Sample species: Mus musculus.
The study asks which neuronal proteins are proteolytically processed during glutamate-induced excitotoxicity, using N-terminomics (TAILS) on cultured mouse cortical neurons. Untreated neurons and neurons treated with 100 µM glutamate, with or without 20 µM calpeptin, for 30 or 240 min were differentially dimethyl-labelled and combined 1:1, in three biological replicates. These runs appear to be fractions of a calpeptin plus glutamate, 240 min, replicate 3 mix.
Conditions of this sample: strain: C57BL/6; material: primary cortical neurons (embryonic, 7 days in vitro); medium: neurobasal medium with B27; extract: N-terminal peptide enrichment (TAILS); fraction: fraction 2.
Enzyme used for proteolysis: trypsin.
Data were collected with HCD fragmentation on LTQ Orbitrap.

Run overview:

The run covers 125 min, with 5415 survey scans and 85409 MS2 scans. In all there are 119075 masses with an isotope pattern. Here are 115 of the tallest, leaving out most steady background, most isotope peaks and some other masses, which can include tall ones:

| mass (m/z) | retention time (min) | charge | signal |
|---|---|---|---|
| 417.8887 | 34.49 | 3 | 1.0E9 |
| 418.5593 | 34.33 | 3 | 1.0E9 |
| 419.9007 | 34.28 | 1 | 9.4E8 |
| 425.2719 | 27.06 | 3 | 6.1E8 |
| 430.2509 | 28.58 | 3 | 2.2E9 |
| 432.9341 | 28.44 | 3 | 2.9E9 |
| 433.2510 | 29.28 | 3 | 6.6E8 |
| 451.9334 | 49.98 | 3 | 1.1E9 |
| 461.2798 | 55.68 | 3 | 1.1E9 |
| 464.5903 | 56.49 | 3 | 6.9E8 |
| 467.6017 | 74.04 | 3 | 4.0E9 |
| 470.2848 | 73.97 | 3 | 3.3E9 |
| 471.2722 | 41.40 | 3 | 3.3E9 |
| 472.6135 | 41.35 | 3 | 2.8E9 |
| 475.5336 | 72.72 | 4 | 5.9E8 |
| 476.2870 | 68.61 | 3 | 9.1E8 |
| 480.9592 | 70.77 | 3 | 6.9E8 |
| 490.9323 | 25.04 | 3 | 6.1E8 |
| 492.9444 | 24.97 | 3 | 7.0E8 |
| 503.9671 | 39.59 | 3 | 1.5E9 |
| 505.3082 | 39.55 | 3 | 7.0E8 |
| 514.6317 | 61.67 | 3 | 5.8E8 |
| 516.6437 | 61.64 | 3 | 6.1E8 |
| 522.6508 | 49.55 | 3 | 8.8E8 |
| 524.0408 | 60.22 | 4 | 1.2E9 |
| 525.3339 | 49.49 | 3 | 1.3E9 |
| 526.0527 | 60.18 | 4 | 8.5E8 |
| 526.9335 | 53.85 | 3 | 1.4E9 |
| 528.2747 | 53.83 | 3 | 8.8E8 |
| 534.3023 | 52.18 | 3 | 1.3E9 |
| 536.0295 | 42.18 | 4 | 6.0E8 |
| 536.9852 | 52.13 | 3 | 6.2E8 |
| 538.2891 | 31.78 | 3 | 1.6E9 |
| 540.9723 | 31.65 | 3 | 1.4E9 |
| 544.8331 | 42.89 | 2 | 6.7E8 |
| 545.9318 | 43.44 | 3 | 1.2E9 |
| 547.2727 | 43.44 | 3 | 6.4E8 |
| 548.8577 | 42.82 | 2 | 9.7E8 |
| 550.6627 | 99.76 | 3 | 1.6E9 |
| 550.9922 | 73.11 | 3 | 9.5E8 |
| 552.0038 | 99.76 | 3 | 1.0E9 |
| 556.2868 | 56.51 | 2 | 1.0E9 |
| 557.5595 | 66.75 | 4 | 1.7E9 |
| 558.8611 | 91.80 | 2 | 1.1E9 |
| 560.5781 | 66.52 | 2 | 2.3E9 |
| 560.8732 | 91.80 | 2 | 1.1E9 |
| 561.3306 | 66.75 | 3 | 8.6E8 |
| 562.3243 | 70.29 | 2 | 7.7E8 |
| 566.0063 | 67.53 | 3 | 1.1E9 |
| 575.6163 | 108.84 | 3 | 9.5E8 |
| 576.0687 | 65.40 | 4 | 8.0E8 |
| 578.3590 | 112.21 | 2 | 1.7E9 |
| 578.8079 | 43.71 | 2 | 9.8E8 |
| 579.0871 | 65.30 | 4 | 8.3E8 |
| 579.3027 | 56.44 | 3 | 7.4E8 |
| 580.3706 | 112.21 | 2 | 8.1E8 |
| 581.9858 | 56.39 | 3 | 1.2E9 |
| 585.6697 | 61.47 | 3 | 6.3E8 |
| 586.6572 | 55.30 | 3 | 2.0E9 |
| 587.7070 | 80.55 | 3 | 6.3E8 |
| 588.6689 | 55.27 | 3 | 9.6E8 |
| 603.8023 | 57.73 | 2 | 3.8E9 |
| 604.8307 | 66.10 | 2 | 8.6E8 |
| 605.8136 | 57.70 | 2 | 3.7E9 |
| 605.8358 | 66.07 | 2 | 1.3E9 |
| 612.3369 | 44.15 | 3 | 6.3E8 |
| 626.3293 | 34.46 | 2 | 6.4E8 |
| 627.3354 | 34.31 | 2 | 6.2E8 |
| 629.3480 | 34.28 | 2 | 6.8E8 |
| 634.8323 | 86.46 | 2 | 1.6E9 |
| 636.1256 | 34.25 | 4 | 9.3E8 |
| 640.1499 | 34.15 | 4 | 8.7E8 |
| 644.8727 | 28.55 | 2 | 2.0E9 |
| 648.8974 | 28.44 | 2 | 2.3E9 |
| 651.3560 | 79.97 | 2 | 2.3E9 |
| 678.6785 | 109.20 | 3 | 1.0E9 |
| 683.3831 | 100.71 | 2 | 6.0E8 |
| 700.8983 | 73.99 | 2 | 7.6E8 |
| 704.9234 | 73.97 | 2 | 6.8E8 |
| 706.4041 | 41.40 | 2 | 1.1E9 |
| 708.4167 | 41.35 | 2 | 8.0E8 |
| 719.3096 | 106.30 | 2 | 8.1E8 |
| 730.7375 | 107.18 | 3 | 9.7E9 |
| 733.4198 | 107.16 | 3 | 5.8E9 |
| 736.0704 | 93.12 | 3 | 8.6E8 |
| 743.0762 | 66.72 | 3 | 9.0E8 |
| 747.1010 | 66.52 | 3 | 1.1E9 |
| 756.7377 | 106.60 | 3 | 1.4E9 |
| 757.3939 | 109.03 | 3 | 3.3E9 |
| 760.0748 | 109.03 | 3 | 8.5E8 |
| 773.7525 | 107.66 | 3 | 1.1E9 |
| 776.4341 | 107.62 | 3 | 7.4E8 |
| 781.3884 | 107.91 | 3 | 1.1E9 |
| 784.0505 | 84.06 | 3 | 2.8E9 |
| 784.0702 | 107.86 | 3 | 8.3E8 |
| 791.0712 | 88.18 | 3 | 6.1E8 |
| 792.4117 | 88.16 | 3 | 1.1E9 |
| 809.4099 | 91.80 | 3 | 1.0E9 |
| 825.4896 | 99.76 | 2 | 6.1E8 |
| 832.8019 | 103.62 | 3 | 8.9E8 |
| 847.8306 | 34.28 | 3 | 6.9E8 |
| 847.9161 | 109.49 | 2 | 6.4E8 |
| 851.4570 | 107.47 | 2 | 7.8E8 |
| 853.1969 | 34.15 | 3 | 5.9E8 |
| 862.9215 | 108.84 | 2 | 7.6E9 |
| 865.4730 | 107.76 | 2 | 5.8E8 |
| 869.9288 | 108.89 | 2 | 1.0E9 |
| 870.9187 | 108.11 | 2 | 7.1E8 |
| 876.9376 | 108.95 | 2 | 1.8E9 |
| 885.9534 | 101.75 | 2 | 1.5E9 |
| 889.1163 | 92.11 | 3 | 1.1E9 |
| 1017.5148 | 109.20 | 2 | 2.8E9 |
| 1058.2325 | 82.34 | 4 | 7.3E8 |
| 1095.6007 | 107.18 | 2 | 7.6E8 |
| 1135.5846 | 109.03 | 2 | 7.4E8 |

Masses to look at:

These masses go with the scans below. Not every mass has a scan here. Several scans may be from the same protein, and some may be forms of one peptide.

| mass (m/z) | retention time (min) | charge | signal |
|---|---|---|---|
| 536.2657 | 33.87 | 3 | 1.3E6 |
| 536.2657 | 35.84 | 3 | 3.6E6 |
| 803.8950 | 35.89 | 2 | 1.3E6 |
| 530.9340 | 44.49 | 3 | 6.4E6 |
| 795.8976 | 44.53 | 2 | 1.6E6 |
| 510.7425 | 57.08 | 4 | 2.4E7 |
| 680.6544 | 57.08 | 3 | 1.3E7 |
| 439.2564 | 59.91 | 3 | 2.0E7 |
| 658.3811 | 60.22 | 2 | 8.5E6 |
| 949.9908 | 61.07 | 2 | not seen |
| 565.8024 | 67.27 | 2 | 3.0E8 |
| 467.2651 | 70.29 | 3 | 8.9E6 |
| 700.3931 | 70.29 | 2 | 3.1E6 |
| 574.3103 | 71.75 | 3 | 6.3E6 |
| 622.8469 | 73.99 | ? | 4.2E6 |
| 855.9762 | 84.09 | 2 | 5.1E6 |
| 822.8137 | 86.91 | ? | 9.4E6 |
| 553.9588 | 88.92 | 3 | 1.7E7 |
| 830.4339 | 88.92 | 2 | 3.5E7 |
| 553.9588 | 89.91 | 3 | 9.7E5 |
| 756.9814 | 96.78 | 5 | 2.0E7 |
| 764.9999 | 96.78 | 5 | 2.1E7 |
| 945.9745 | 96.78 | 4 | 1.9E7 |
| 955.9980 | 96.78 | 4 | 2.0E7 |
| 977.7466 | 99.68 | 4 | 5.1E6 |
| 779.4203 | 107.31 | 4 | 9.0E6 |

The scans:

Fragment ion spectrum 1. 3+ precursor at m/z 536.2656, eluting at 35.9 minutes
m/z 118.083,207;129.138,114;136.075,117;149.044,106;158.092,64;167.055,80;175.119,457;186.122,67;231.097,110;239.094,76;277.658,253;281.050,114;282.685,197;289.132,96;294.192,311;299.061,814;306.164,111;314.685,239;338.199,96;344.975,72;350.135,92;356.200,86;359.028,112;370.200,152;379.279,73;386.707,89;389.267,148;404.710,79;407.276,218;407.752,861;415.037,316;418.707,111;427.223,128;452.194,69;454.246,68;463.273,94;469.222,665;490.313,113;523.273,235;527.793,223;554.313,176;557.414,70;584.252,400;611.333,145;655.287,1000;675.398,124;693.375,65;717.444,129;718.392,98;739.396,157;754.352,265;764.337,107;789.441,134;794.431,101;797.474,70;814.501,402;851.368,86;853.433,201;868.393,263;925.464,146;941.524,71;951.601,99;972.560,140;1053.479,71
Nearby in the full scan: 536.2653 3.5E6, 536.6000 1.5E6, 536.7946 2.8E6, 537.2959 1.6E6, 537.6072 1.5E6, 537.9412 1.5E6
Putative IDs: {"K[+28.0313]HIM[+15.9949]GQNVADYMR": "85%"}
From: Large ribosomal subunit protein uL18 (Rpl5, P47962)
What each peak is: 129.138 a1, 136.075 Imm-Y, 158.092 y1-NH3, 175.119 y1, 277.658 b4++, 289.132 y2-NH3, 294.192 b2, 306.164 y2, 350.135 internal ADY, 370.200 b6++, 379.279 a3, 389.267 b3-H2O, 407.276 b3, 418.707 b7-NH3++, 427.223 b7++, 452.194 y3-NH3, 469.222 y3, 490.313 b4-CH4SO, 554.313 b4, 584.252 y4, 611.333 b5, 655.287 y5, 675.398 b6-CH4SO, 739.396 b6, 754.352 y6, 789.441 b7-CH4SO, 851.368 y7-NH3, 853.433 b7, 868.393 y7, 1053.479 y9

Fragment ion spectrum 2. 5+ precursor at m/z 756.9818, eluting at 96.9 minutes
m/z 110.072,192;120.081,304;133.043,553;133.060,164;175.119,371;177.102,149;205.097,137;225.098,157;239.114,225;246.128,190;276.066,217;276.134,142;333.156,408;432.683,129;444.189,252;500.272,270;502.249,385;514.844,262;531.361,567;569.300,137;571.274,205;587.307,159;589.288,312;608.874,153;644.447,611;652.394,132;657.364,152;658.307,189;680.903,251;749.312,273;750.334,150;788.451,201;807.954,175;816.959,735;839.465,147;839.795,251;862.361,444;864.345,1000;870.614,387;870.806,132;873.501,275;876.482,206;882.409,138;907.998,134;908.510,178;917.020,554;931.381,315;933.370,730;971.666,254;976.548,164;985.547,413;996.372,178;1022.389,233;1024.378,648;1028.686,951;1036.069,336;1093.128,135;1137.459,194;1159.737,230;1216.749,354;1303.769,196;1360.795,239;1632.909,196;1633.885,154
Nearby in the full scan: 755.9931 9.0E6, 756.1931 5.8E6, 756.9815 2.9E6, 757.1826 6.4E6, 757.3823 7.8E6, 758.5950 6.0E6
Putative IDs: {"K[+28.0313]ESESC[+57.0215]DC[+57.0215]LQGFQLTHSLGGGTGSGMGTLLISK[+28.0313]IR": "85%"}
From: Tubulin beta-2A chain (Tubb2a, Q7TMM9) (or a close relative)
What each peak is: 110.072 Imm-H, 120.081 Imm-F, 133.043 Imm-C(cam), 175.119 y1, 177.102 internal GF-CO, 205.097 internal GF, 225.098 internal HS, 239.114 internal TH, 276.066 internal C[+57.0215]D, 276.134 internal FQ, 333.156 internal QGF, 502.249 b4, 514.844 y9++, 531.361 y4, 571.274 b5-H2O, 589.288 b5, 608.874 y11++, 644.447 y5, 652.394 y12++, 657.364 y20+++, 680.903 y13++, 749.312 b6, 788.451 y16++, 807.954 y17-H2O++, 816.959 y17++, 839.465 y25+++, 839.795 y25+++ isotope, 864.345 b7, 870.614 y7, 873.501 y18++, 907.998 y19-H2O++, 908.510 y19-NH3++, 917.020 y19++, 971.666 y8, 976.548 y20-H2O++, 985.547 y20++, 996.372 a8, 1024.378 b8, 1028.686 y9, 1036.069 y21++, 1137.459 b9, 1159.737 y10, 1216.749 y11, 1303.769 y12, 1360.795 y13, 1632.909 y17

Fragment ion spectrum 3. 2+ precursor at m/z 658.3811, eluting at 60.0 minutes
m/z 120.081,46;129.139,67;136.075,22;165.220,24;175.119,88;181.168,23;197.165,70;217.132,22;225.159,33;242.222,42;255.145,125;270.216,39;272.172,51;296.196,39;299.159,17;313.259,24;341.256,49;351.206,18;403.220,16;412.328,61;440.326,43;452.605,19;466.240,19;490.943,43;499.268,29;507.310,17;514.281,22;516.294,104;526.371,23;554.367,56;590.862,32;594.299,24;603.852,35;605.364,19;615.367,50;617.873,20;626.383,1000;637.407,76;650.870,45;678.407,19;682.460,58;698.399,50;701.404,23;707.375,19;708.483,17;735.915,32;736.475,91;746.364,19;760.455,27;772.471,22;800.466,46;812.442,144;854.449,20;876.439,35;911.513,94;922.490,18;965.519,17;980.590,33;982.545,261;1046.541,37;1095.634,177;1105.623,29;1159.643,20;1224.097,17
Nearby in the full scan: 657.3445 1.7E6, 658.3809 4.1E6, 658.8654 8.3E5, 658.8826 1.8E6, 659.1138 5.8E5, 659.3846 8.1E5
Putative IDs: {"[+28.0313]-KLAVNM[+15.9949]VPFPR": "75%", "K[+28.0313]LAVNM[+15.9949]VPFPR": "15%"}
From: Tubulin beta-2A chain (Tubb2a, Q7TMM9) (or a close relative)
What each peak is (best match): 120.081 Imm-F, 129.139 a1, 175.119 y1, 242.222 a2, 255.145 y2-NH3, 270.216 b2, 272.172 y2, 313.259 a3, 341.256 b3, 351.206 b6++, 412.328 a4, 440.326 b4, 499.268 y4-NH3, 514.281 b9-NH3++, 516.294 y4, 526.371 a5, 554.367 b5, 615.367 y5, 626.383 parent-CH4SO++, 637.407 b6-CH4SO, 698.399 y6-CH4SO, 701.404 b6, 736.475 b7-CH4SO, 772.471 a7, 800.466 b7, 812.442 y7-CH4SO, 876.439 y7, 911.513 y8-CH4SO, 980.590 b9-CH4SO, 982.545 y9-CH4SO, 1046.541 y9, 1095.634 y10-CH4SO, 1159.643 y10

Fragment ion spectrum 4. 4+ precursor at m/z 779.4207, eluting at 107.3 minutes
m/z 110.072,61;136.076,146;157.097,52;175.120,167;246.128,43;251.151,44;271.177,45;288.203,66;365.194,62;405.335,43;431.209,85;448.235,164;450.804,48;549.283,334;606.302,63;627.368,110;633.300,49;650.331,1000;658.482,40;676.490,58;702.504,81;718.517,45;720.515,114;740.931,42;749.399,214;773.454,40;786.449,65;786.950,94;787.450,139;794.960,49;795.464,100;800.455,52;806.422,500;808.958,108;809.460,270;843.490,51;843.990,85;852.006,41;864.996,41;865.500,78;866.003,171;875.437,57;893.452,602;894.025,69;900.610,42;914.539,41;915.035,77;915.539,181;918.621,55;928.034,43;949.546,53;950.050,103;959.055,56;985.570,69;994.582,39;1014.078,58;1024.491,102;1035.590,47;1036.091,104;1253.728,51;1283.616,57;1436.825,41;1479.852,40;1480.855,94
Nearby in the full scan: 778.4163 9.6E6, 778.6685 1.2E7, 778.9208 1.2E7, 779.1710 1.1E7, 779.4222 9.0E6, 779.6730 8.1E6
Putative IDs: {"[+32.0564]-TLK[+32.0564]LTTPTYGDLNHLVSATMSGVTTC[+57.0215]LR": "40%"}
From: Tubulin beta-2A chain (Tubb2a, Q7TMM9) (or a close relative), if the peptide is right
What each peak is: 110.072 Imm-H, 136.076 Imm-Y, 157.097 internal GV, 175.120 y1, 251.151 internal HL, 271.177 y2-NH3, 288.203 y2, 365.194 internal LNH, 431.209 y3-NH3, 448.235 y3, 549.283 y4, 633.300 y5-NH3, 650.331 y5, 749.399 y6, 806.422 y7, 875.437 y8-H2O, 893.452 y8, 1024.491 y9, 1283.616 y12

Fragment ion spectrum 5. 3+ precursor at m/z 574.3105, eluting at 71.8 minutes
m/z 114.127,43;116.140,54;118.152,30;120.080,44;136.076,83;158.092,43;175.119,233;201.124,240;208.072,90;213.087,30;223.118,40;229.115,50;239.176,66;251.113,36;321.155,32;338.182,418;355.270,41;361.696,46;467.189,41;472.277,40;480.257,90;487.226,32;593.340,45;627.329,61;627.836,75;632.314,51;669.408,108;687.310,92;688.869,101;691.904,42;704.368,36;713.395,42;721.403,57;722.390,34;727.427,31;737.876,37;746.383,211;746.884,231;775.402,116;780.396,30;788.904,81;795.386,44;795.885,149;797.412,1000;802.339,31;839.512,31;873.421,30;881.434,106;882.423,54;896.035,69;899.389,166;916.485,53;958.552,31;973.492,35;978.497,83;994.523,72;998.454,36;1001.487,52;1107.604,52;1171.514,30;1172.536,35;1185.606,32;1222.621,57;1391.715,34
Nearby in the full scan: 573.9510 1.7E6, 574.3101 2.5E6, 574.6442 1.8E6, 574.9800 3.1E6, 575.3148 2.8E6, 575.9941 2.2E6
Putative IDs: {"[+28.0313]-VTNRDIIC[+57.0215]QIAYAR": "90%"}
From: Large ribosomal subunit protein uL18 (Rpl5, P47962)
What each peak is: 136.076 Imm-Y, 158.092 y1-NH3, 175.119 y1, 480.257 y4, 487.226 internal TNRD, 593.340 y5, 704.368 y6-NH3, 721.403 y6, 737.876 y12-H2O++, 746.884 y12++, 788.904 y13-NH3++, 797.412 y13++, 881.434 y7, 994.523 y8, 1107.604 y9, 1222.621 y10

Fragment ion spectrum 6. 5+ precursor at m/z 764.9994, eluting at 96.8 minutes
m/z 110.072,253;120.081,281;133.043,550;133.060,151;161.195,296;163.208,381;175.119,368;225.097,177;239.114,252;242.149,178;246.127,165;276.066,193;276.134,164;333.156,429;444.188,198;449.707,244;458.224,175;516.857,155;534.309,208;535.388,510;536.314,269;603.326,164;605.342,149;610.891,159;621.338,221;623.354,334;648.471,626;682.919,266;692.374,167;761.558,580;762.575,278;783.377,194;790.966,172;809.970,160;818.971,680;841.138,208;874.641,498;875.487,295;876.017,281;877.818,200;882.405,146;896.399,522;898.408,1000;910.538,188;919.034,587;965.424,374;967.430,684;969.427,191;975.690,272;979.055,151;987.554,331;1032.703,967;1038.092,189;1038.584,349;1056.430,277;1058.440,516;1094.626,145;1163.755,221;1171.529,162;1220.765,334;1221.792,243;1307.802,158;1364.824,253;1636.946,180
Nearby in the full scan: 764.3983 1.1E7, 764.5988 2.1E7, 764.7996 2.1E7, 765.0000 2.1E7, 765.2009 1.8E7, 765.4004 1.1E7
Putative IDs: {"[+32.0564]-K[+32.0564]ESESC[+57.0215]DC[+57.0215]LQGFQLTHSLGGGTGSGMGTLLISK[+32.0564]IR": "40%"}
From: Tubulin beta-2A chain (Tubb2a, Q7TMM9) (or a close relative), if the peptide is right
What each peak is: 110.072 Imm-H, 120.081 Imm-F, 133.043 Imm-C(cam), 175.119 y1, 225.097 internal HS, 239.114 internal TH, 242.149 internal LQ, 276.066 internal C[+57.0215]D, 276.134 internal FQ, 333.156 internal QGF, 516.857 y9++, 535.388 y4, 610.891 y11++, 648.471 y5, 682.919 y13++, 761.558 y6, 809.970 y17-H2O++, 818.971 y17++, 874.641 y7, 882.405 b7-H2O, 919.034 y19++, 975.690 y8, 979.055 y20-NH3++, 987.554 y20++, 1032.703 y9, 1038.092 y21++, 1094.626 y22++, 1163.755 y10, 1220.765 y11, 1307.802 y12, 1364.824 y13, 1636.946 y17

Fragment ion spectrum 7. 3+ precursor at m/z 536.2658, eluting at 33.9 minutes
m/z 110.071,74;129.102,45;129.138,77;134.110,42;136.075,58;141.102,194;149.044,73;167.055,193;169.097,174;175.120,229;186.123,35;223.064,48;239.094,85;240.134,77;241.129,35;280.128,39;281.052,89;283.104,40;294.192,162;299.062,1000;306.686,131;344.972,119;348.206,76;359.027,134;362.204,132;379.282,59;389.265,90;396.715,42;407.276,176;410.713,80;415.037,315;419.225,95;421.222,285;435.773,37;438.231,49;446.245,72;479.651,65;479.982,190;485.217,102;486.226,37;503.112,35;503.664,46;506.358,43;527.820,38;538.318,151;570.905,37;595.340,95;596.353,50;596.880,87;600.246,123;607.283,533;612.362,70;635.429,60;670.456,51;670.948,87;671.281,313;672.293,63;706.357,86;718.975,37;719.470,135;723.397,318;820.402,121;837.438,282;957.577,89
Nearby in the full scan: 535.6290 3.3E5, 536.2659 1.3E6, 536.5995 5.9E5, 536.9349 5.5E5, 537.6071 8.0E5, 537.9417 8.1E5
Same precursor as scan 1, but 2 min earlier. A modification may sit on another residue here, which would move the fragments between the two sites. The peaks in common include that scan's b2, b3 and y1.
Putative IDs: {"K[+28.0313]HIMGQNVADYM[+15.9949]R": "70%"}
From: Large ribosomal subunit protein uL18 (Rpl5, P47962), if the peptide is right
What each peak is: 110.071 Imm-H, 129.138 a1, 136.075 Imm-Y, 175.120 y1, 294.192 b2, 362.204 b6++, 379.282 a3, 389.265 b3-H2O, 407.276 b3, 410.713 b7-NH3++, 419.225 b7++, 421.222 y3-CH4SO, 485.217 y3, 538.318 b4, 595.340 b5, 600.246 y4, 607.283 y5-CH4SO, 671.281 y5, 706.357 y6-CH4SO, 723.397 b6, 837.438 b7

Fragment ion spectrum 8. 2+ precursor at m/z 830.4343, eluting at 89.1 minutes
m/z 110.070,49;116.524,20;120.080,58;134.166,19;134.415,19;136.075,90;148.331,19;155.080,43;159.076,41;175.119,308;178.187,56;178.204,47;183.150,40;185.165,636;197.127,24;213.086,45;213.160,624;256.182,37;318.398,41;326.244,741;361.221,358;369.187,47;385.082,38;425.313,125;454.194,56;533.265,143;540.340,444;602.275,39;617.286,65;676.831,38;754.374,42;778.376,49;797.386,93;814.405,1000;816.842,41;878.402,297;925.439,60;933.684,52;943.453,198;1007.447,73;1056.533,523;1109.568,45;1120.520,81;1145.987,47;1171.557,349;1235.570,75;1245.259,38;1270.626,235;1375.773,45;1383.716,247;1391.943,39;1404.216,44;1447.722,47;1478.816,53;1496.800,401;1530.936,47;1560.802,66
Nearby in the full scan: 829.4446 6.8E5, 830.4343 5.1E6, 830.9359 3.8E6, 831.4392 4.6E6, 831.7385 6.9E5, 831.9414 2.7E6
Putative IDs: {"[+28.0313]-AILVDLEPGTM[+15.9949]DSVR": "90%"}
From: Tubulin beta-2A chain (Tubb2a, Q7TMM9) (or a close relative)
What each peak is: 155.080 internal PG, 159.076 internal GT, 175.119 y1, 185.165 a2, 213.160 b2, 326.244 b3, 361.221 y3, 425.313 b4, 540.340 b5, 814.405 y8-CH4SO, 878.402 y8, 943.453 y9-CH4SO, 1007.447 y9, 1056.533 y10-CH4SO, 1120.520 y10, 1171.557 y11-CH4SO, 1235.570 y11, 1270.626 y12-CH4SO, 1383.716 y13-CH4SO, 1447.722 y13, 1496.800 y14-CH4SO, 1560.802 y14

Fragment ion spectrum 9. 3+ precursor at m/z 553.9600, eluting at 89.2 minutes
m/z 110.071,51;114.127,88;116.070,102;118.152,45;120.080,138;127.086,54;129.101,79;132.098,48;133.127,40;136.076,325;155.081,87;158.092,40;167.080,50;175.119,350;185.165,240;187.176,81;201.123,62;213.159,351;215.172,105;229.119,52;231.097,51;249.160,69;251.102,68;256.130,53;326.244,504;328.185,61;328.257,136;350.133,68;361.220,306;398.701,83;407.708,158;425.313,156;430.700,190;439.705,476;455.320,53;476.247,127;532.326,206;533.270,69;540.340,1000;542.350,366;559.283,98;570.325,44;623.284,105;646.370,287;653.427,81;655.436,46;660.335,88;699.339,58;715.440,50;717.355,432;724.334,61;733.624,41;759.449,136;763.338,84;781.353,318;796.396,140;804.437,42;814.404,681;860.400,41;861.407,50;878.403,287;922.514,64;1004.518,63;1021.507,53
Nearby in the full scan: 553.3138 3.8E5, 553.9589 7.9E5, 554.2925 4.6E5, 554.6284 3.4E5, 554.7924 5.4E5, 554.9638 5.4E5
The same neutral mass as scan 8, in a different charge state and at about the same time. Shared peaks include that scan's b2, b3, b4, b5, y1, y3 and y8.
Putative IDs: {"[+28.0313]-AILVDLEPGTM[+15.9949]DSVR": "90%"}
From: Tubulin beta-2A chain (Tubb2a, Q7TMM9) (or a close relative)
What each peak is: 127.086 internal PG-CO, 155.081 internal PG, 158.092 y1-NH3, 175.119 y1, 185.165 a2, 201.123 internal DL-CO, 213.159 b2, 229.119 internal DL, 256.130 internal PGT, 326.244 b3, 328.185 internal LVD, 361.220 y3, 407.708 y8-CH4SO++, 425.313 b4, 430.700 y8-H2O++, 439.705 y8++, 476.247 y4, 540.340 b5, 559.283 y5-CH4SO, 623.284 y5, 653.427 b6, 660.335 y6-CH4SO, 717.355 y7-CH4SO, 724.334 y6, 763.338 y7-H2O, 781.353 y7, 814.404 y8-CH4SO, 860.400 y8-H2O, 878.403 y8

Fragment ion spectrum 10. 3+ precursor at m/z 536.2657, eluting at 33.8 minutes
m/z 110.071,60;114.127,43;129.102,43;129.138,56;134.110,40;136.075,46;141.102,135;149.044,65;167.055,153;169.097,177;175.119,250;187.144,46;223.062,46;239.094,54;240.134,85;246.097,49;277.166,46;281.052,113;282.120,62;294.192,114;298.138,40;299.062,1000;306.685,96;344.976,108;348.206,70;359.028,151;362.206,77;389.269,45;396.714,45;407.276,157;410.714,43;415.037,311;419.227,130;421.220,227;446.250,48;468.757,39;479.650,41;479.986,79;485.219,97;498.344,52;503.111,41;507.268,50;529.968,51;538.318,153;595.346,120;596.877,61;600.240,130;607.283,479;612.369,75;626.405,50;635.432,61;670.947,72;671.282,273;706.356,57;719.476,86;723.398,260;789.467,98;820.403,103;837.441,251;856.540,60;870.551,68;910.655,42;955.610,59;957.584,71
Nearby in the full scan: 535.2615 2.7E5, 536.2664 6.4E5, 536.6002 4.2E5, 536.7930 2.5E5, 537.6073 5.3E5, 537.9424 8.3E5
The same precursor as scan 1, but 2 min earlier. A modification may sit on another residue here, which would move the fragments between the two sites. Shared peaks include that scan's b2, b3 and y1.
Putative IDs: {"K[+28.0313]HIMGQNVADYM[+15.9949]R": "80%"}
From: Large ribosomal subunit protein uL18 (Rpl5, P47962), if the peptide is right
What each peak is: 110.071 Imm-H, 129.138 a1, 136.075 Imm-Y, 175.119 y1, 277.166 b2-NH3, 294.192 b2, 362.206 b6++, 389.269 b3-H2O, 407.276 b3, 410.714 b7-NH3++, 419.227 b7++, 421.220 y3-CH4SO, 468.757 b8++, 485.219 y3, 538.318 b4, 595.346 b5, 600.240 y4, 607.283 y5-CH4SO, 671.282 y5, 706.356 y6-CH4SO, 723.398 b6, 820.403 b7-NH3, 837.441 b7

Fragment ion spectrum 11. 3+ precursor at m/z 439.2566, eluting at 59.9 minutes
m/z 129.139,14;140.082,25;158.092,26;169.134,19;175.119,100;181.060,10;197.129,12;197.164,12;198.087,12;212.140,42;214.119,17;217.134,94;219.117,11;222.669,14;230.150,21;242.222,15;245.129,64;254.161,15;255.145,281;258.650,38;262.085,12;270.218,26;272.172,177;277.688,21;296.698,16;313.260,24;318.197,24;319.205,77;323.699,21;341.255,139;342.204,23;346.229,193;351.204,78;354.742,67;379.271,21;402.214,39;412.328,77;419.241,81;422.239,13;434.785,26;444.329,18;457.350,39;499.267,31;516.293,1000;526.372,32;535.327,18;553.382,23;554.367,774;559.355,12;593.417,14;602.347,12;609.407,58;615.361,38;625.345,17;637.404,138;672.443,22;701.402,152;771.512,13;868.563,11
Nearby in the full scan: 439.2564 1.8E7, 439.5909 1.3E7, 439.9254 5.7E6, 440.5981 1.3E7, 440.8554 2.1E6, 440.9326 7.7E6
Putative IDs: {"K[+28.0313]LAVNM[+15.9949]VPFPR": "70%", "[+28.0313]-KLAVNM[+15.9949]VPFPR": "20%"}
From: Tubulin beta-2A chain (Tubb2a, Q7TMM9) (or a close relative)
What each peak is (best match): 129.139 a1, 158.092 y1-NH3, 169.134 internal VP-CO, 175.119 y1, 197.129 internal VP, 214.119 internal VN, 217.134 internal PF-CO, 242.222 a2, 245.129 internal PF, 254.161 y2-H2O, 255.145 y2-NH3, 258.650 y4++, 262.085 internal NM[+15.9949], 270.218 b2, 272.172 y2, 277.688 b5++, 313.260 a3, 341.255 b3, 351.204 b6++, 402.214 y3-NH3, 419.241 y3, 499.267 y4-NH3, 516.293 y4, 526.372 a5, 554.367 b5, 615.361 y5, 637.404 b6-CH4SO, 701.402 b6

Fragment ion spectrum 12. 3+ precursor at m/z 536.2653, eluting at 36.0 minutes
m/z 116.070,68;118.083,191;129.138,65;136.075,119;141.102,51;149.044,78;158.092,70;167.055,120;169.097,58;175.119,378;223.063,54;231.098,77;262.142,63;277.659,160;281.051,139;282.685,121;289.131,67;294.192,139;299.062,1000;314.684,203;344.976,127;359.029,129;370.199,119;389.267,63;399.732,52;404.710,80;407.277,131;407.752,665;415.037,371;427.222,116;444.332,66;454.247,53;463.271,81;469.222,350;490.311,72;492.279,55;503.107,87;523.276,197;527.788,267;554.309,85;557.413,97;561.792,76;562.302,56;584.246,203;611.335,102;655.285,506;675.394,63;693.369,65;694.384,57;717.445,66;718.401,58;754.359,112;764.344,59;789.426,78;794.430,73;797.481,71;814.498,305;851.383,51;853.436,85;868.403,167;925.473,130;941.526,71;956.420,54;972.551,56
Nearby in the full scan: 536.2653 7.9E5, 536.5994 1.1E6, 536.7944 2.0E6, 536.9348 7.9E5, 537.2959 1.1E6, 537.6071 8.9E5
Same precursor as scan 1 and at about the same time. Shared peaks include that scan's b7, b7++, y1, y3, y4, y5, y6 and y7.
Putative IDs: {"K[+28.0313]HIM[+15.9949]GQNVADYMR": "80%", "[+28.0313]-KHIM[+15.9949]GQNVADYMR": "5%"}
From: Large ribosomal subunit protein uL18 (Rpl5, P47962)
What each peak is (best match): 129.138 a1, 136.075 Imm-Y, 158.092 y1-NH3, 175.119 y1, 277.659 b4++, 289.131 y2-NH3, 294.192 b2, 370.199 b6++, 389.267 b3-H2O, 407.277 b3, 427.222 b7++, 469.222 y3, 490.311 b4-CH4SO, 554.309 b4, 584.246 y4, 611.335 b5, 655.285 y5, 675.394 b6-CH4SO, 754.359 y6, 851.383 y7-NH3, 853.436 b7, 868.403 y7

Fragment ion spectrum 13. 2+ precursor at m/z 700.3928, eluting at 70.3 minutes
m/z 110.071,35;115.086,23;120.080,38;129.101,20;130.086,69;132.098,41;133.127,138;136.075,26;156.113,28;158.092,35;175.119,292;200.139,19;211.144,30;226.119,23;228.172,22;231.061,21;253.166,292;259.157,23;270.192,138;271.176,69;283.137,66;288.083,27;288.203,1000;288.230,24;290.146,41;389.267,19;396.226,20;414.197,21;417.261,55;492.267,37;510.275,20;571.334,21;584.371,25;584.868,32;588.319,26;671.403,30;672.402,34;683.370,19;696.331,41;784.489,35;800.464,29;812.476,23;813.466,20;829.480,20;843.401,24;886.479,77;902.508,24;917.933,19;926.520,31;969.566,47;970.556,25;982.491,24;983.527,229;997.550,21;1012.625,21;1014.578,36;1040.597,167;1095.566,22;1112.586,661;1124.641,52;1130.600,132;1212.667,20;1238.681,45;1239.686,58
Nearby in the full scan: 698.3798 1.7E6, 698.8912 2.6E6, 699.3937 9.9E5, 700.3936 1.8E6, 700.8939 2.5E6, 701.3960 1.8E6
Putative IDs: {"LRFPGQLNADLR": "99%"}
From: Tubulin beta-2A chain (Tubb2a, Q7TMM9) (or a close relative)
What each peak is: 120.080 Imm-F, 158.092 y1-NH3, 175.119 y1, 253.166 b2-NH3, 270.192 b2, 271.176 y2-NH3, 288.203 y2, 389.267 a3, 396.226 internal PGQL, 414.197 internal LNAD, 417.261 b3, 492.267 y9++, 571.334 b5, 812.476 b7, 886.479 y8, 926.520 b8, 969.566 a9, 983.527 y9, 997.550 b9, 1095.566 b10-NH3, 1112.586 b10, 1130.600 y10

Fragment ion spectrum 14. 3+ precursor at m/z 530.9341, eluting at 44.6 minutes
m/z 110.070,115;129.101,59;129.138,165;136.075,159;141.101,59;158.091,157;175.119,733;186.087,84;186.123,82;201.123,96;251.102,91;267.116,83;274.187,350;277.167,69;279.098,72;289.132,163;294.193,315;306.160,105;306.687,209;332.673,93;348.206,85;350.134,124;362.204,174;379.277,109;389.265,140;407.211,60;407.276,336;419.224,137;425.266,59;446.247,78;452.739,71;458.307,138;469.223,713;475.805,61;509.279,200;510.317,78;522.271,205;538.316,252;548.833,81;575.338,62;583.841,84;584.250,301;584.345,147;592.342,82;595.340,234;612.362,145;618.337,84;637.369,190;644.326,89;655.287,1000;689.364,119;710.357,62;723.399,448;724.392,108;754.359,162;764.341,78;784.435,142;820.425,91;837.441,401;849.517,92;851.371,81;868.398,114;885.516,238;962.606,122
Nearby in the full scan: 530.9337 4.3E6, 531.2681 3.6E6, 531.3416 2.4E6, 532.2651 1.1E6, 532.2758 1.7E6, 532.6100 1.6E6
Compared with scan 1, this peptide measures about 15.99 Da lighter. The peaks in common include that scan's b3, y1, y2, y3, y4, y5, y6 and y7. Moved by the same mass, divided by the ion's charge: that scan's b4 to 538.316, b5 to 595.340, b6 to 723.399, b6++ to 362.204, b7 to 837.441.
Putative IDs: {"K[+28.0313]HIMGQNVADYMR": "80%"}
From: Large ribosomal subunit protein uL18 (Rpl5, P47962), if the peptide is right
What each peak is: 110.070 Imm-H, 129.138 a1, 136.075 Imm-Y, 158.091 y1-NH3, 175.119 y1, 186.087 internal GQ, 251.102 internal DY-CO, 277.167 b2-NH3, 279.098 internal DY, 289.132 y2-NH3, 294.193 b2, 306.160 y2, 350.134 internal ADY, 362.204 b6++, 379.277 a3, 389.265 b3-H2O, 407.276 b3, 419.224 b7++, 469.223 y3, 538.316 b4, 584.250 y4, 595.340 b5, 655.287 y5, 723.399 b6, 754.359 y6, 837.441 b7, 851.371 y7-NH3, 868.398 y7

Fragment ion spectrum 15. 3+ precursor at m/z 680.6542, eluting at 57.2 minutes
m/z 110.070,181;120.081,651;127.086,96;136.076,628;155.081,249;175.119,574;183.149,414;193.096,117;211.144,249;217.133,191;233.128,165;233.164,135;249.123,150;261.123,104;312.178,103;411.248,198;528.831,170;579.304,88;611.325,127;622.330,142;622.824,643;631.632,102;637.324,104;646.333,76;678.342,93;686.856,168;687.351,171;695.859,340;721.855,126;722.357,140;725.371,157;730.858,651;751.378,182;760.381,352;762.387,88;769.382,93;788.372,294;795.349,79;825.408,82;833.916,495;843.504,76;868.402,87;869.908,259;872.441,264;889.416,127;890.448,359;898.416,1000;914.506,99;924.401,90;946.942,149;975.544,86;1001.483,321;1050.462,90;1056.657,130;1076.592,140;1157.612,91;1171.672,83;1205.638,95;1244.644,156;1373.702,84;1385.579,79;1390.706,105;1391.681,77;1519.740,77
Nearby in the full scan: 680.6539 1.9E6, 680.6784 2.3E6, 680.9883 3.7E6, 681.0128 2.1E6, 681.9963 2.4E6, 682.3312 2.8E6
Putative IDs: {"FPGYDSESK[+28.0313]EFNAEVHR": "90%"}
From: Large ribosomal subunit protein uL18 (Rpl5, P47962)
What each peak is: 110.070 Imm-H, 120.081 Imm-F, 127.086 internal PG-CO, 136.076 Imm-Y, 155.081 internal PG, 175.119 y1, 217.133 a2, 312.178 y2, 411.248 y3, 579.304 y9++, 611.325 y5, 622.824 y10++, 631.632 y16+++, 678.342 y11-H2O++, 687.351 y11++, 721.855 y12-H2O++, 722.357 y12-NH3++, 725.371 y6, 730.858 y12++, 788.372 y13++, 869.908 y14++, 872.441 y7, 889.416 y15-H2O++, 898.416 y15++, 946.942 y16++, 1001.483 y8, 1157.612 y9, 1244.644 y10, 1373.702 y11

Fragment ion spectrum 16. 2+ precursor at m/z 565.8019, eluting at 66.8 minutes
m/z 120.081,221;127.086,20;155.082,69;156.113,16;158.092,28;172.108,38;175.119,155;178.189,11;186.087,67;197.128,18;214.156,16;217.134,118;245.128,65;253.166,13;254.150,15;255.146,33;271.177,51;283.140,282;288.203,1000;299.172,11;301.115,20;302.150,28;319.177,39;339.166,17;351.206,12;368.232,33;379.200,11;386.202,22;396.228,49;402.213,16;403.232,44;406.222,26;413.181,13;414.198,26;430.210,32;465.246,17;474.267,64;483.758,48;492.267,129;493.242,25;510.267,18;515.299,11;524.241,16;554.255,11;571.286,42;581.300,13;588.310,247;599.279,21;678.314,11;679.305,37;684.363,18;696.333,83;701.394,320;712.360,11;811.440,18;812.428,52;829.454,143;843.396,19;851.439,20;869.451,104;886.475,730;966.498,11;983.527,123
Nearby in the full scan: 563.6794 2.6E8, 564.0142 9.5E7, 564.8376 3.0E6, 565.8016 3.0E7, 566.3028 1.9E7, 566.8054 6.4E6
Compared with scan 13, the neutral mass is about 269.18 Da lighter. The peaks in common include that scan's y1, y2, y8, y9 and y9++. Moved by the same mass: scan 13's b5 to 302.150 (b3 here), b10 to 843.396 (b8 here).
Putative IDs: {"FPGQLNADLR": "99%"}
From: Tubulin beta-2A chain (Tubb2a, Q7TMM9) (or a close relative)
What each peak is: 120.081 Imm-F, 127.086 internal PG-CO, 155.082 internal PG, 158.092 y1-NH3, 175.119 y1, 186.087 internal GQ, 217.134 a2, 245.128 b2, 271.177 y2-NH3, 283.140 internal PGQ, 288.203 y2, 299.172 internal GQL, 301.115 internal NAD, 302.150 b3, 386.202 y3-NH3, 402.213 a4, 403.232 y3, 406.222 y7-H2O++, 413.181 b4-NH3, 414.198 internal LNAD, 430.210 b4, 474.267 y4, 483.758 y9-NH3++, 492.267 y9++, 510.267 internal PGQLN, 571.286 y5-NH3, 581.300 internal PGQLNA, 588.310 y5, 684.363 y6-NH3, 701.394 y6, 811.440 y7-H2O, 812.428 y7-NH3, 829.454 y7, 843.396 b8, 869.451 y8-NH3, 886.475 y8, 966.498 y9-NH3, 983.527 y9

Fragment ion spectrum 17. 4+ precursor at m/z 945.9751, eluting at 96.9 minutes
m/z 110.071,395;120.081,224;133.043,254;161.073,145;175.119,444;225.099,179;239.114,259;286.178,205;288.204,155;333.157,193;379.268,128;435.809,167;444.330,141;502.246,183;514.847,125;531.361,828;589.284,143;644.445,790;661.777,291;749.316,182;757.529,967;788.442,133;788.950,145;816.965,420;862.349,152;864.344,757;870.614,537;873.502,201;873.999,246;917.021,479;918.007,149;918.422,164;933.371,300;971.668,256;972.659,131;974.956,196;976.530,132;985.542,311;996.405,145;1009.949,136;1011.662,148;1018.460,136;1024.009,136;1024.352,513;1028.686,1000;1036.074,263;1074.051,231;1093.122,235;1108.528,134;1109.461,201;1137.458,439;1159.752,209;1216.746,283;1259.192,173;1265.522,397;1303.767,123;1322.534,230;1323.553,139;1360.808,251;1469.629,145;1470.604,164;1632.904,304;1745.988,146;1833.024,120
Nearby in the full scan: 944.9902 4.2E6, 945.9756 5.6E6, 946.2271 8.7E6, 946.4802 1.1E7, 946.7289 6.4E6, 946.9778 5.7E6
The same neutral mass as scan 2, at another charge and at about the same time. Shared peaks include scan 2's y13, y16++, y17, y17++, y18++, y19++, y20++ and y21++.
Putative IDs: {"K[+28.0313]ESESC[+57.0215]DC[+57.0215]LQGFQLTHSLGGGTGSGMGTLLISK[+28.0313]IR": "90%"}
From: Tubulin beta-2A chain (Tubb2a, Q7TMM9) (or a close relative)
What each peak is: 110.071 Imm-H, 120.081 Imm-F, 133.043 Imm-C(cam), 175.119 y1, 225.099 internal HS, 239.114 internal TH, 286.178 b2, 288.204 y2, 333.157 internal QGF, 379.268 y6++, 435.809 y7++, 444.330 y3, 502.246 b4, 514.847 y9++, 531.361 y4, 589.284 b5, 644.445 y5, 661.777 b11++, 749.316 b6, 757.529 y6, 788.442 y16++, 788.950 y16++ isotope, 816.965 y17++, 864.344 b7, 870.614 y7, 873.502 y18++, 873.999 y18++ isotope, 917.021 y19++, 971.668 y8, 976.530 y20-H2O++, 985.542 y20++, 1009.949 b17-NH3++, 1011.662 y9-NH3, 1018.460 b17++, 1028.686 y9, 1036.074 y21++, 1109.461 a9, 1137.458 b9, 1216.746 y11, 1265.522 b10, 1303.767 y12, 1322.534 b11, 1360.808 y13, 1469.629 b12, 1632.904 y17, 1745.988 y18, 1833.024 y19

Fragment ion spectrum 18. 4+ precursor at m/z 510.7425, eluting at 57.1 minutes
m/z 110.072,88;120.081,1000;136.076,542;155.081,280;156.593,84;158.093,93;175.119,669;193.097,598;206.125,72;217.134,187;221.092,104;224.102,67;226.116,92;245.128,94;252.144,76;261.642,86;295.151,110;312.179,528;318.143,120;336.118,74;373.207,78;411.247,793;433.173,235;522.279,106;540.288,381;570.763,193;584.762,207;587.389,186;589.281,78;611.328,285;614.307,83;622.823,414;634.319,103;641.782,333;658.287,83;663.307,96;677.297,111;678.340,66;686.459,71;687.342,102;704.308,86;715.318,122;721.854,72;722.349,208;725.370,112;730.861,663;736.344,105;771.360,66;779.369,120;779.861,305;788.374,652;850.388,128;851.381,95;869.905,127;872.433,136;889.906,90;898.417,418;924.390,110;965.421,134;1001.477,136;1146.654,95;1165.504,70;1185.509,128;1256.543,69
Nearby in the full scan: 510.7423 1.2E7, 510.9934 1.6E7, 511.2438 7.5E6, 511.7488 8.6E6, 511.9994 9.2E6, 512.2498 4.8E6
Same neutral mass as scan 15, at another charge and at about the same time. Recurring here: scan 15's y7, y8, y10++, y11++, y12++, y13++, y14++ and y15++.
Putative IDs: {"FPGYDSESK[+28.0313]EFNAEVHR": "90%"}
From: Large ribosomal subunit protein uL18 (Rpl5, P47962)
What each peak is: 110.072 Imm-H, 120.081 Imm-F, 136.076 Imm-Y, 155.081 internal PG, 156.593 y2++, 158.093 y1-NH3, 175.119 y1, 193.097 internal GY-CO, 206.125 y3++, 217.134 a2, 221.092 internal GY, 245.128 b2, 261.642 y4-H2O++, 295.151 y2-NH3, 312.179 y2, 318.143 internal PGY, 336.118 internal GYD, 373.207 internal ESK[+28.0313], 411.247 y3, 433.173 internal PGYD, 522.279 y4-H2O, 540.288 y4, 584.762 b10++, 611.328 y5, 614.307 y10-NH3++, 622.823 y10++, 678.340 y11-H2O++, 687.342 y11++, 715.318 b12++, 721.854 y12-H2O++, 722.349 y12-NH3++, 725.370 y6, 730.861 y12++, 779.369 y13-H2O++, 779.861 y13-NH3++, 788.374 y13++, 869.905 y14++, 872.433 y7, 889.906 y15-NH3++, 898.417 y15++, 1001.477 y8

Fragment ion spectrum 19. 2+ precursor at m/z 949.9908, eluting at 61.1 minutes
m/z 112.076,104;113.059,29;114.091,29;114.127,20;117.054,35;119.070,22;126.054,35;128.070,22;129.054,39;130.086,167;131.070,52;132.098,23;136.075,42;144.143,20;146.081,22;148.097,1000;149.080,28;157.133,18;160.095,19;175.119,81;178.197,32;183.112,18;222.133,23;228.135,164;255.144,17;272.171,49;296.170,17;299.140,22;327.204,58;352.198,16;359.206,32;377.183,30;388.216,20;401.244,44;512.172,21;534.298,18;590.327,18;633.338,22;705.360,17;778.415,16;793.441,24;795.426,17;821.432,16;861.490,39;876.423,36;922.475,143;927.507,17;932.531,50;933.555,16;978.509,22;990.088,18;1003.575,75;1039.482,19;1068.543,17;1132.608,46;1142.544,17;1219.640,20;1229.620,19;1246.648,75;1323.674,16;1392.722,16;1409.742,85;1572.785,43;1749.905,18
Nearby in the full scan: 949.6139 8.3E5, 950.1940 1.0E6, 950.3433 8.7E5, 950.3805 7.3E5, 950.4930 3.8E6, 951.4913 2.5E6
Putative IDs: {"INVYYNEAAGNK[+28.0313]YVPR": "85%"}
From: Tubulin beta-2A chain (Tubb2a, Q7TMM9)
What each peak is: 136.075 Imm-Y, 175.119 y1, 228.135 b2, 255.144 y2-NH3, 272.171 y2, 327.204 b3, 377.183 internal NVY, 534.298 y4, 705.360 y12++, 861.490 y7, 932.531 y8, 1003.575 y9, 1132.608 y10, 1229.620 y11-NH3, 1246.648 y11, 1409.742 y12, 1572.785 y13

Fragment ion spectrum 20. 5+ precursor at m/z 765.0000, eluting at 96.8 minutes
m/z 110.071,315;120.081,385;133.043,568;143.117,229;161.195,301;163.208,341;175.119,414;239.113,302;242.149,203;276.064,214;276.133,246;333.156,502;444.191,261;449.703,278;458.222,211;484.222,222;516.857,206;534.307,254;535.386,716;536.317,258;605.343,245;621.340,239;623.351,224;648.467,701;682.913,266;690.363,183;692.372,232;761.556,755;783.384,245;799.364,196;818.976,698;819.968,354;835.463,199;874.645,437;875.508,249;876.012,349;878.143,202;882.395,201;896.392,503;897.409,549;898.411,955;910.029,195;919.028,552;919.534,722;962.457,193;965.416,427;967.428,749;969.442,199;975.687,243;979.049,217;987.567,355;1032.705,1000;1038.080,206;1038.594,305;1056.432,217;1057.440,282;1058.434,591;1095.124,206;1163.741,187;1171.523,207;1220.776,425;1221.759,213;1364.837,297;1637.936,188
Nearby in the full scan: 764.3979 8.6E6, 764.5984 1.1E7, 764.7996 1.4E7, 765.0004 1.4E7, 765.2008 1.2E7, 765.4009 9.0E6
Putative IDs: {"[+32.0564]-K[+32.0564]ESESC[+57.0215]DC[+57.0215]LQGFQLTHSLGGGTGSGMGTLLISK[+32.0564]IR": "40%"}
From: Tubulin beta-2A chain (Tubb2a, Q7TMM9) (or a close relative), if the peptide is right
What each peak is: 110.071 Imm-H, 120.081 Imm-F, 133.043 Imm-C(cam), 175.119 y1, 333.156 internal QGF, 516.857 y9++, 535.386 y4, 648.467 y5, 682.913 y13++, 761.556 y6, 818.976 y17++, 874.645 y7, 875.508 y18++, 876.012 y18++ isotope, 882.395 b7-H2O, 910.029 y19-H2O++, 919.028 y19++, 919.534 y19++ isotope, 975.687 y8, 979.049 y20-NH3++, 987.567 y20++, 1032.705 y9, 1038.080 y21++, 1163.741 y10, 1220.776 y11, 1364.837 y13

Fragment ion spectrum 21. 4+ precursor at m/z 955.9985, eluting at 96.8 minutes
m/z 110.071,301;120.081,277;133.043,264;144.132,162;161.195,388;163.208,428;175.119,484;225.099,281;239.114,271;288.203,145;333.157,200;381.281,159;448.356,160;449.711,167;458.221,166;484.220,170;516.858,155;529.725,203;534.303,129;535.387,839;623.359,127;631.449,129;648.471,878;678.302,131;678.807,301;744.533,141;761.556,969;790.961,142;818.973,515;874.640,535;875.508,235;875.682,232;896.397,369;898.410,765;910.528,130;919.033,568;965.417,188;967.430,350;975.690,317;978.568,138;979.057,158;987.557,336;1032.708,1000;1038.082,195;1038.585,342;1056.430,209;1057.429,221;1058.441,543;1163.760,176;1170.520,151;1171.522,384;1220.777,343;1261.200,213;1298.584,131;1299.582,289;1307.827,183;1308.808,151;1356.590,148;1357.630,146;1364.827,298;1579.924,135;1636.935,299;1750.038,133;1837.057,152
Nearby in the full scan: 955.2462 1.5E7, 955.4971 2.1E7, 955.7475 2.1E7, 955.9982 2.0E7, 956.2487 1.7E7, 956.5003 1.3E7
Putative IDs: {"[+32.0564]-K[+32.0564]ESESC[+57.0215]DC[+57.0215]LQGFQLTHSLGGGTGSGMGTLLISK[+32.0564]IR": "90%"}
From: Tubulin beta-2A chain (Tubb2a, Q7TMM9) (or a close relative)
What each peak is: 110.071 Imm-H, 120.081 Imm-F, 133.043 Imm-C(cam), 175.119 y1, 225.099 internal HS, 239.114 internal TH, 288.203 y2, 333.157 internal QGF, 381.281 y6++, 448.356 y3, 516.858 y9++, 535.387 y4, 631.449 y5-NH3, 648.471 y5, 744.533 y6-NH3, 761.556 y6, 818.973 y17++, 874.640 y7, 875.508 y18++, 910.528 y19-NH3++, 919.033 y19++, 975.690 y8, 978.568 y20-H2O++, 979.057 y20-NH3++, 987.557 y20++, 1032.708 y9, 1038.082 y21++, 1038.585 y21++ isotope, 1163.760 y10, 1220.777 y11, 1364.827 y13, 1579.924 y16, 1636.935 y17, 1750.038 y18, 1837.057 y19

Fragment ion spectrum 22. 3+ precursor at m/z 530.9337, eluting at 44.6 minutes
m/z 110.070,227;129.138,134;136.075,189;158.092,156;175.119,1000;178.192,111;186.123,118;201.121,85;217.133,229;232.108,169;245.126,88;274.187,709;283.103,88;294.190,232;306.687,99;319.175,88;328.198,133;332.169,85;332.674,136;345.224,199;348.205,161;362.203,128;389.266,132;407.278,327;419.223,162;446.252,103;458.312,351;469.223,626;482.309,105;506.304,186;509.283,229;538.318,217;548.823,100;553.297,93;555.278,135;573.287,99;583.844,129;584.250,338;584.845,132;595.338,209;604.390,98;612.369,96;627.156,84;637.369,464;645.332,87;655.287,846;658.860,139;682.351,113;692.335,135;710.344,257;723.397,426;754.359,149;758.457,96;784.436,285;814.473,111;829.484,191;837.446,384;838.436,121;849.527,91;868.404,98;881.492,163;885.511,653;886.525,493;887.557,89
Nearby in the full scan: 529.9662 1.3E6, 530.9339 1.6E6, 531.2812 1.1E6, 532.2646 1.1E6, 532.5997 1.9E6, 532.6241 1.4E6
Compared with scan 1, the neutral mass is about 16.00 Da lighter. Recurring here: scan 1's b2, b3, y1, y3, y4, y5, y6 and y7. Shifted by that mass, divided by the ion's charge: that scan's b4 to 538.318, b5 to 595.338, b6 to 723.397, b6++ to 362.203, b7 to 837.446.
Putative IDs: {"K[+28.0313]HIMGQNVADYMR": "85%"}
From: Large ribosomal subunit protein uL18 (Rpl5, P47962)
What each peak is: 110.070 Imm-H, 129.138 a1, 136.075 Imm-Y, 158.092 y1-NH3, 175.119 y1, 294.190 b2, 362.203 b6++, 389.266 b3-H2O, 407.278 b3, 419.223 b7++, 469.223 y3, 538.318 b4, 584.250 y4, 595.338 b5, 655.287 y5, 723.397 b6, 754.359 y6, 837.446 b7, 868.404 y7

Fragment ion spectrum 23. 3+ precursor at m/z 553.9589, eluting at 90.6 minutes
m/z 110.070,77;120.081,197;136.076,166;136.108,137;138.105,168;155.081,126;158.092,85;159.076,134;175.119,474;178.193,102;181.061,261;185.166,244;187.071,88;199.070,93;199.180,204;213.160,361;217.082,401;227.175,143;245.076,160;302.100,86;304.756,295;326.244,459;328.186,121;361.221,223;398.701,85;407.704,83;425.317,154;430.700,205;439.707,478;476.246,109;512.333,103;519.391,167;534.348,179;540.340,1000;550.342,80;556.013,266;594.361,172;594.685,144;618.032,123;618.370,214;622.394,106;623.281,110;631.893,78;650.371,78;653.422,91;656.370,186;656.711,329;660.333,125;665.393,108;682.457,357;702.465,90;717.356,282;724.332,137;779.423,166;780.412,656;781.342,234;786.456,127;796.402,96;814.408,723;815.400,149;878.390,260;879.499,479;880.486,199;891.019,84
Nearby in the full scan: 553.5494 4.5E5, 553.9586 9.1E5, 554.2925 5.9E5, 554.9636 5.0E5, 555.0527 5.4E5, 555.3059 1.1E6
Same neutral mass as scan 8, at another charge. Shared peaks include scan 8's b2, b3, b4, b5, y1 and y3.
Putative IDs: {"[+28.0313]-AILVDLEPGTM[+15.9949]DSVR": "90%"}
From: Tubulin beta-2A chain (Tubb2a, Q7TMM9) (or a close relative)
What each peak is: 158.092 y1-NH3, 175.119 y1, 185.166 a2, 213.160 b2, 326.244 b3, 328.186 internal LVD, 361.221 y3, 407.704 y8-CH4SO++, 425.317 b4, 430.700 y8-H2O++, 439.707 y8++, 476.246 y4, 540.340 b5, 623.281 y5, 653.422 b6, 660.333 y6-CH4SO, 717.356 y7-CH4SO, 724.332 y6, 781.342 y7, 814.408 y8-CH4SO

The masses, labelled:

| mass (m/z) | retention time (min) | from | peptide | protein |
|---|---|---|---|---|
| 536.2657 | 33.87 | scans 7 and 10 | K[+28.0313]HIMGQNVADYM[+15.9949]R (uncertain) | Rpl5, if the peptide is right |
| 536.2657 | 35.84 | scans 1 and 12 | K[+28.0313]HIM[+15.9949]GQNVADYMR | Rpl5 |
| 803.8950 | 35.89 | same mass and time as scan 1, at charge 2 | K[+28.0313]HIM[+15.9949]GQNVADYMR | Rpl5 |
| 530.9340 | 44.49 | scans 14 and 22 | K[+28.0313]HIMGQNVADYMR | Rpl5 |
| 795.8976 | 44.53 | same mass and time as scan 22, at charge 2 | K[+28.0313]HIMGQNVADYMR | Rpl5 |
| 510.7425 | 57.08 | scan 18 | FPGYDSESK[+28.0313]EFNAEVHR | Rpl5 |
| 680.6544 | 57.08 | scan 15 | FPGYDSESK[+28.0313]EFNAEVHR | Rpl5 |
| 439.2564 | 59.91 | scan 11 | K[+28.0313]LAVNM[+15.9949]VPFPR (site uncertain) | Tubb2a (or a close relative) |
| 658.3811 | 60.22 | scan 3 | [+28.0313]-KLAVNM[+15.9949]VPFPR (site uncertain) | Tubb2a (or a close relative) |
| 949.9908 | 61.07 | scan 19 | INVYYNEAAGNK[+28.0313]YVPR | Tubb2a |
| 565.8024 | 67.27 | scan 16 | FPGQLNADLR | Tubb2a (or a close relative) |
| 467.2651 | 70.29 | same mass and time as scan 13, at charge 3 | LRFPGQLNADLR | Tubb2a (or a close relative) |
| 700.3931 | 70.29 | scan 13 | LRFPGQLNADLR | Tubb2a (or a close relative) |
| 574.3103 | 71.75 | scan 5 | [+28.0313]-VTNRDIIC[+57.0215]QIAYAR | Rpl5 |
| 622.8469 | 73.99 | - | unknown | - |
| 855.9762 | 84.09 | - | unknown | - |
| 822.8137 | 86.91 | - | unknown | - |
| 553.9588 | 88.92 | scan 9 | [+28.0313]-AILVDLEPGTM[+15.9949]DSVR | Tubb2a (or a close relative) |
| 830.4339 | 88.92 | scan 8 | [+28.0313]-AILVDLEPGTM[+15.9949]DSVR | Tubb2a (or a close relative) |
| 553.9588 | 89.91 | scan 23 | [+28.0313]-AILVDLEPGTM[+15.9949]DSVR | Tubb2a (or a close relative) |
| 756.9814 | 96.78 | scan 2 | K[+28.0313]ESESC[+57.0215]DC[+57.0215]LQGFQLTHSLGGGTGSGMGTLLISK[+28.0313]IR | Tubb2a (or a close relative) |
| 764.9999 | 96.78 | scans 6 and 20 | [+32.0564]-K[+32.0564]ESESC[+57.0215]DC[+57.0215]LQGFQLTHSLGGGTGSGMGTLLISK[+32.0564]IR (only a guess) | Tubb2a (or a close relative), if the peptide is right |
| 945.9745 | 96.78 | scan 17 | K[+28.0313]ESESC[+57.0215]DC[+57.0215]LQGFQLTHSLGGGTGSGMGTLLISK[+28.0313]IR | Tubb2a (or a close relative) |
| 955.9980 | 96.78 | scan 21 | [+32.0564]-K[+32.0564]ESESC[+57.0215]DC[+57.0215]LQGFQLTHSLGGGTGSGMGTLLISK[+32.0564]IR | Tubb2a (or a close relative) |
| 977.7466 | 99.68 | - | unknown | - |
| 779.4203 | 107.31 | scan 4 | [+32.0564]-TLK[+32.0564]LTTPTYGDLNHLVSATMSGVTTC[+57.0215]LR (only a guess) | Tubb2a (or a close relative), if the peptide is right |

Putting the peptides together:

- Scans 1, 5, 12, 15, 18 and 22: 3 peptides of Large ribosomal subunit protein uL18 (Rpl5, P47962). These scans cover residues 55-68 and 180-209 of its 297 residues. Scans 7, 10 and 14 may belong here too.
- Scans 2, 3, 8, 9, 11, 13, 16, 17, 19, 21 and 23: 6 peptides of Tubulin beta-2A chain (Tubb2a, Q7TMM9). These scans cover residues 47-77, 122-156 and 240-262 of its 445 residues. 5 of the peptides could also come from a close relative. Scans 4, 6 and 20 may belong here too.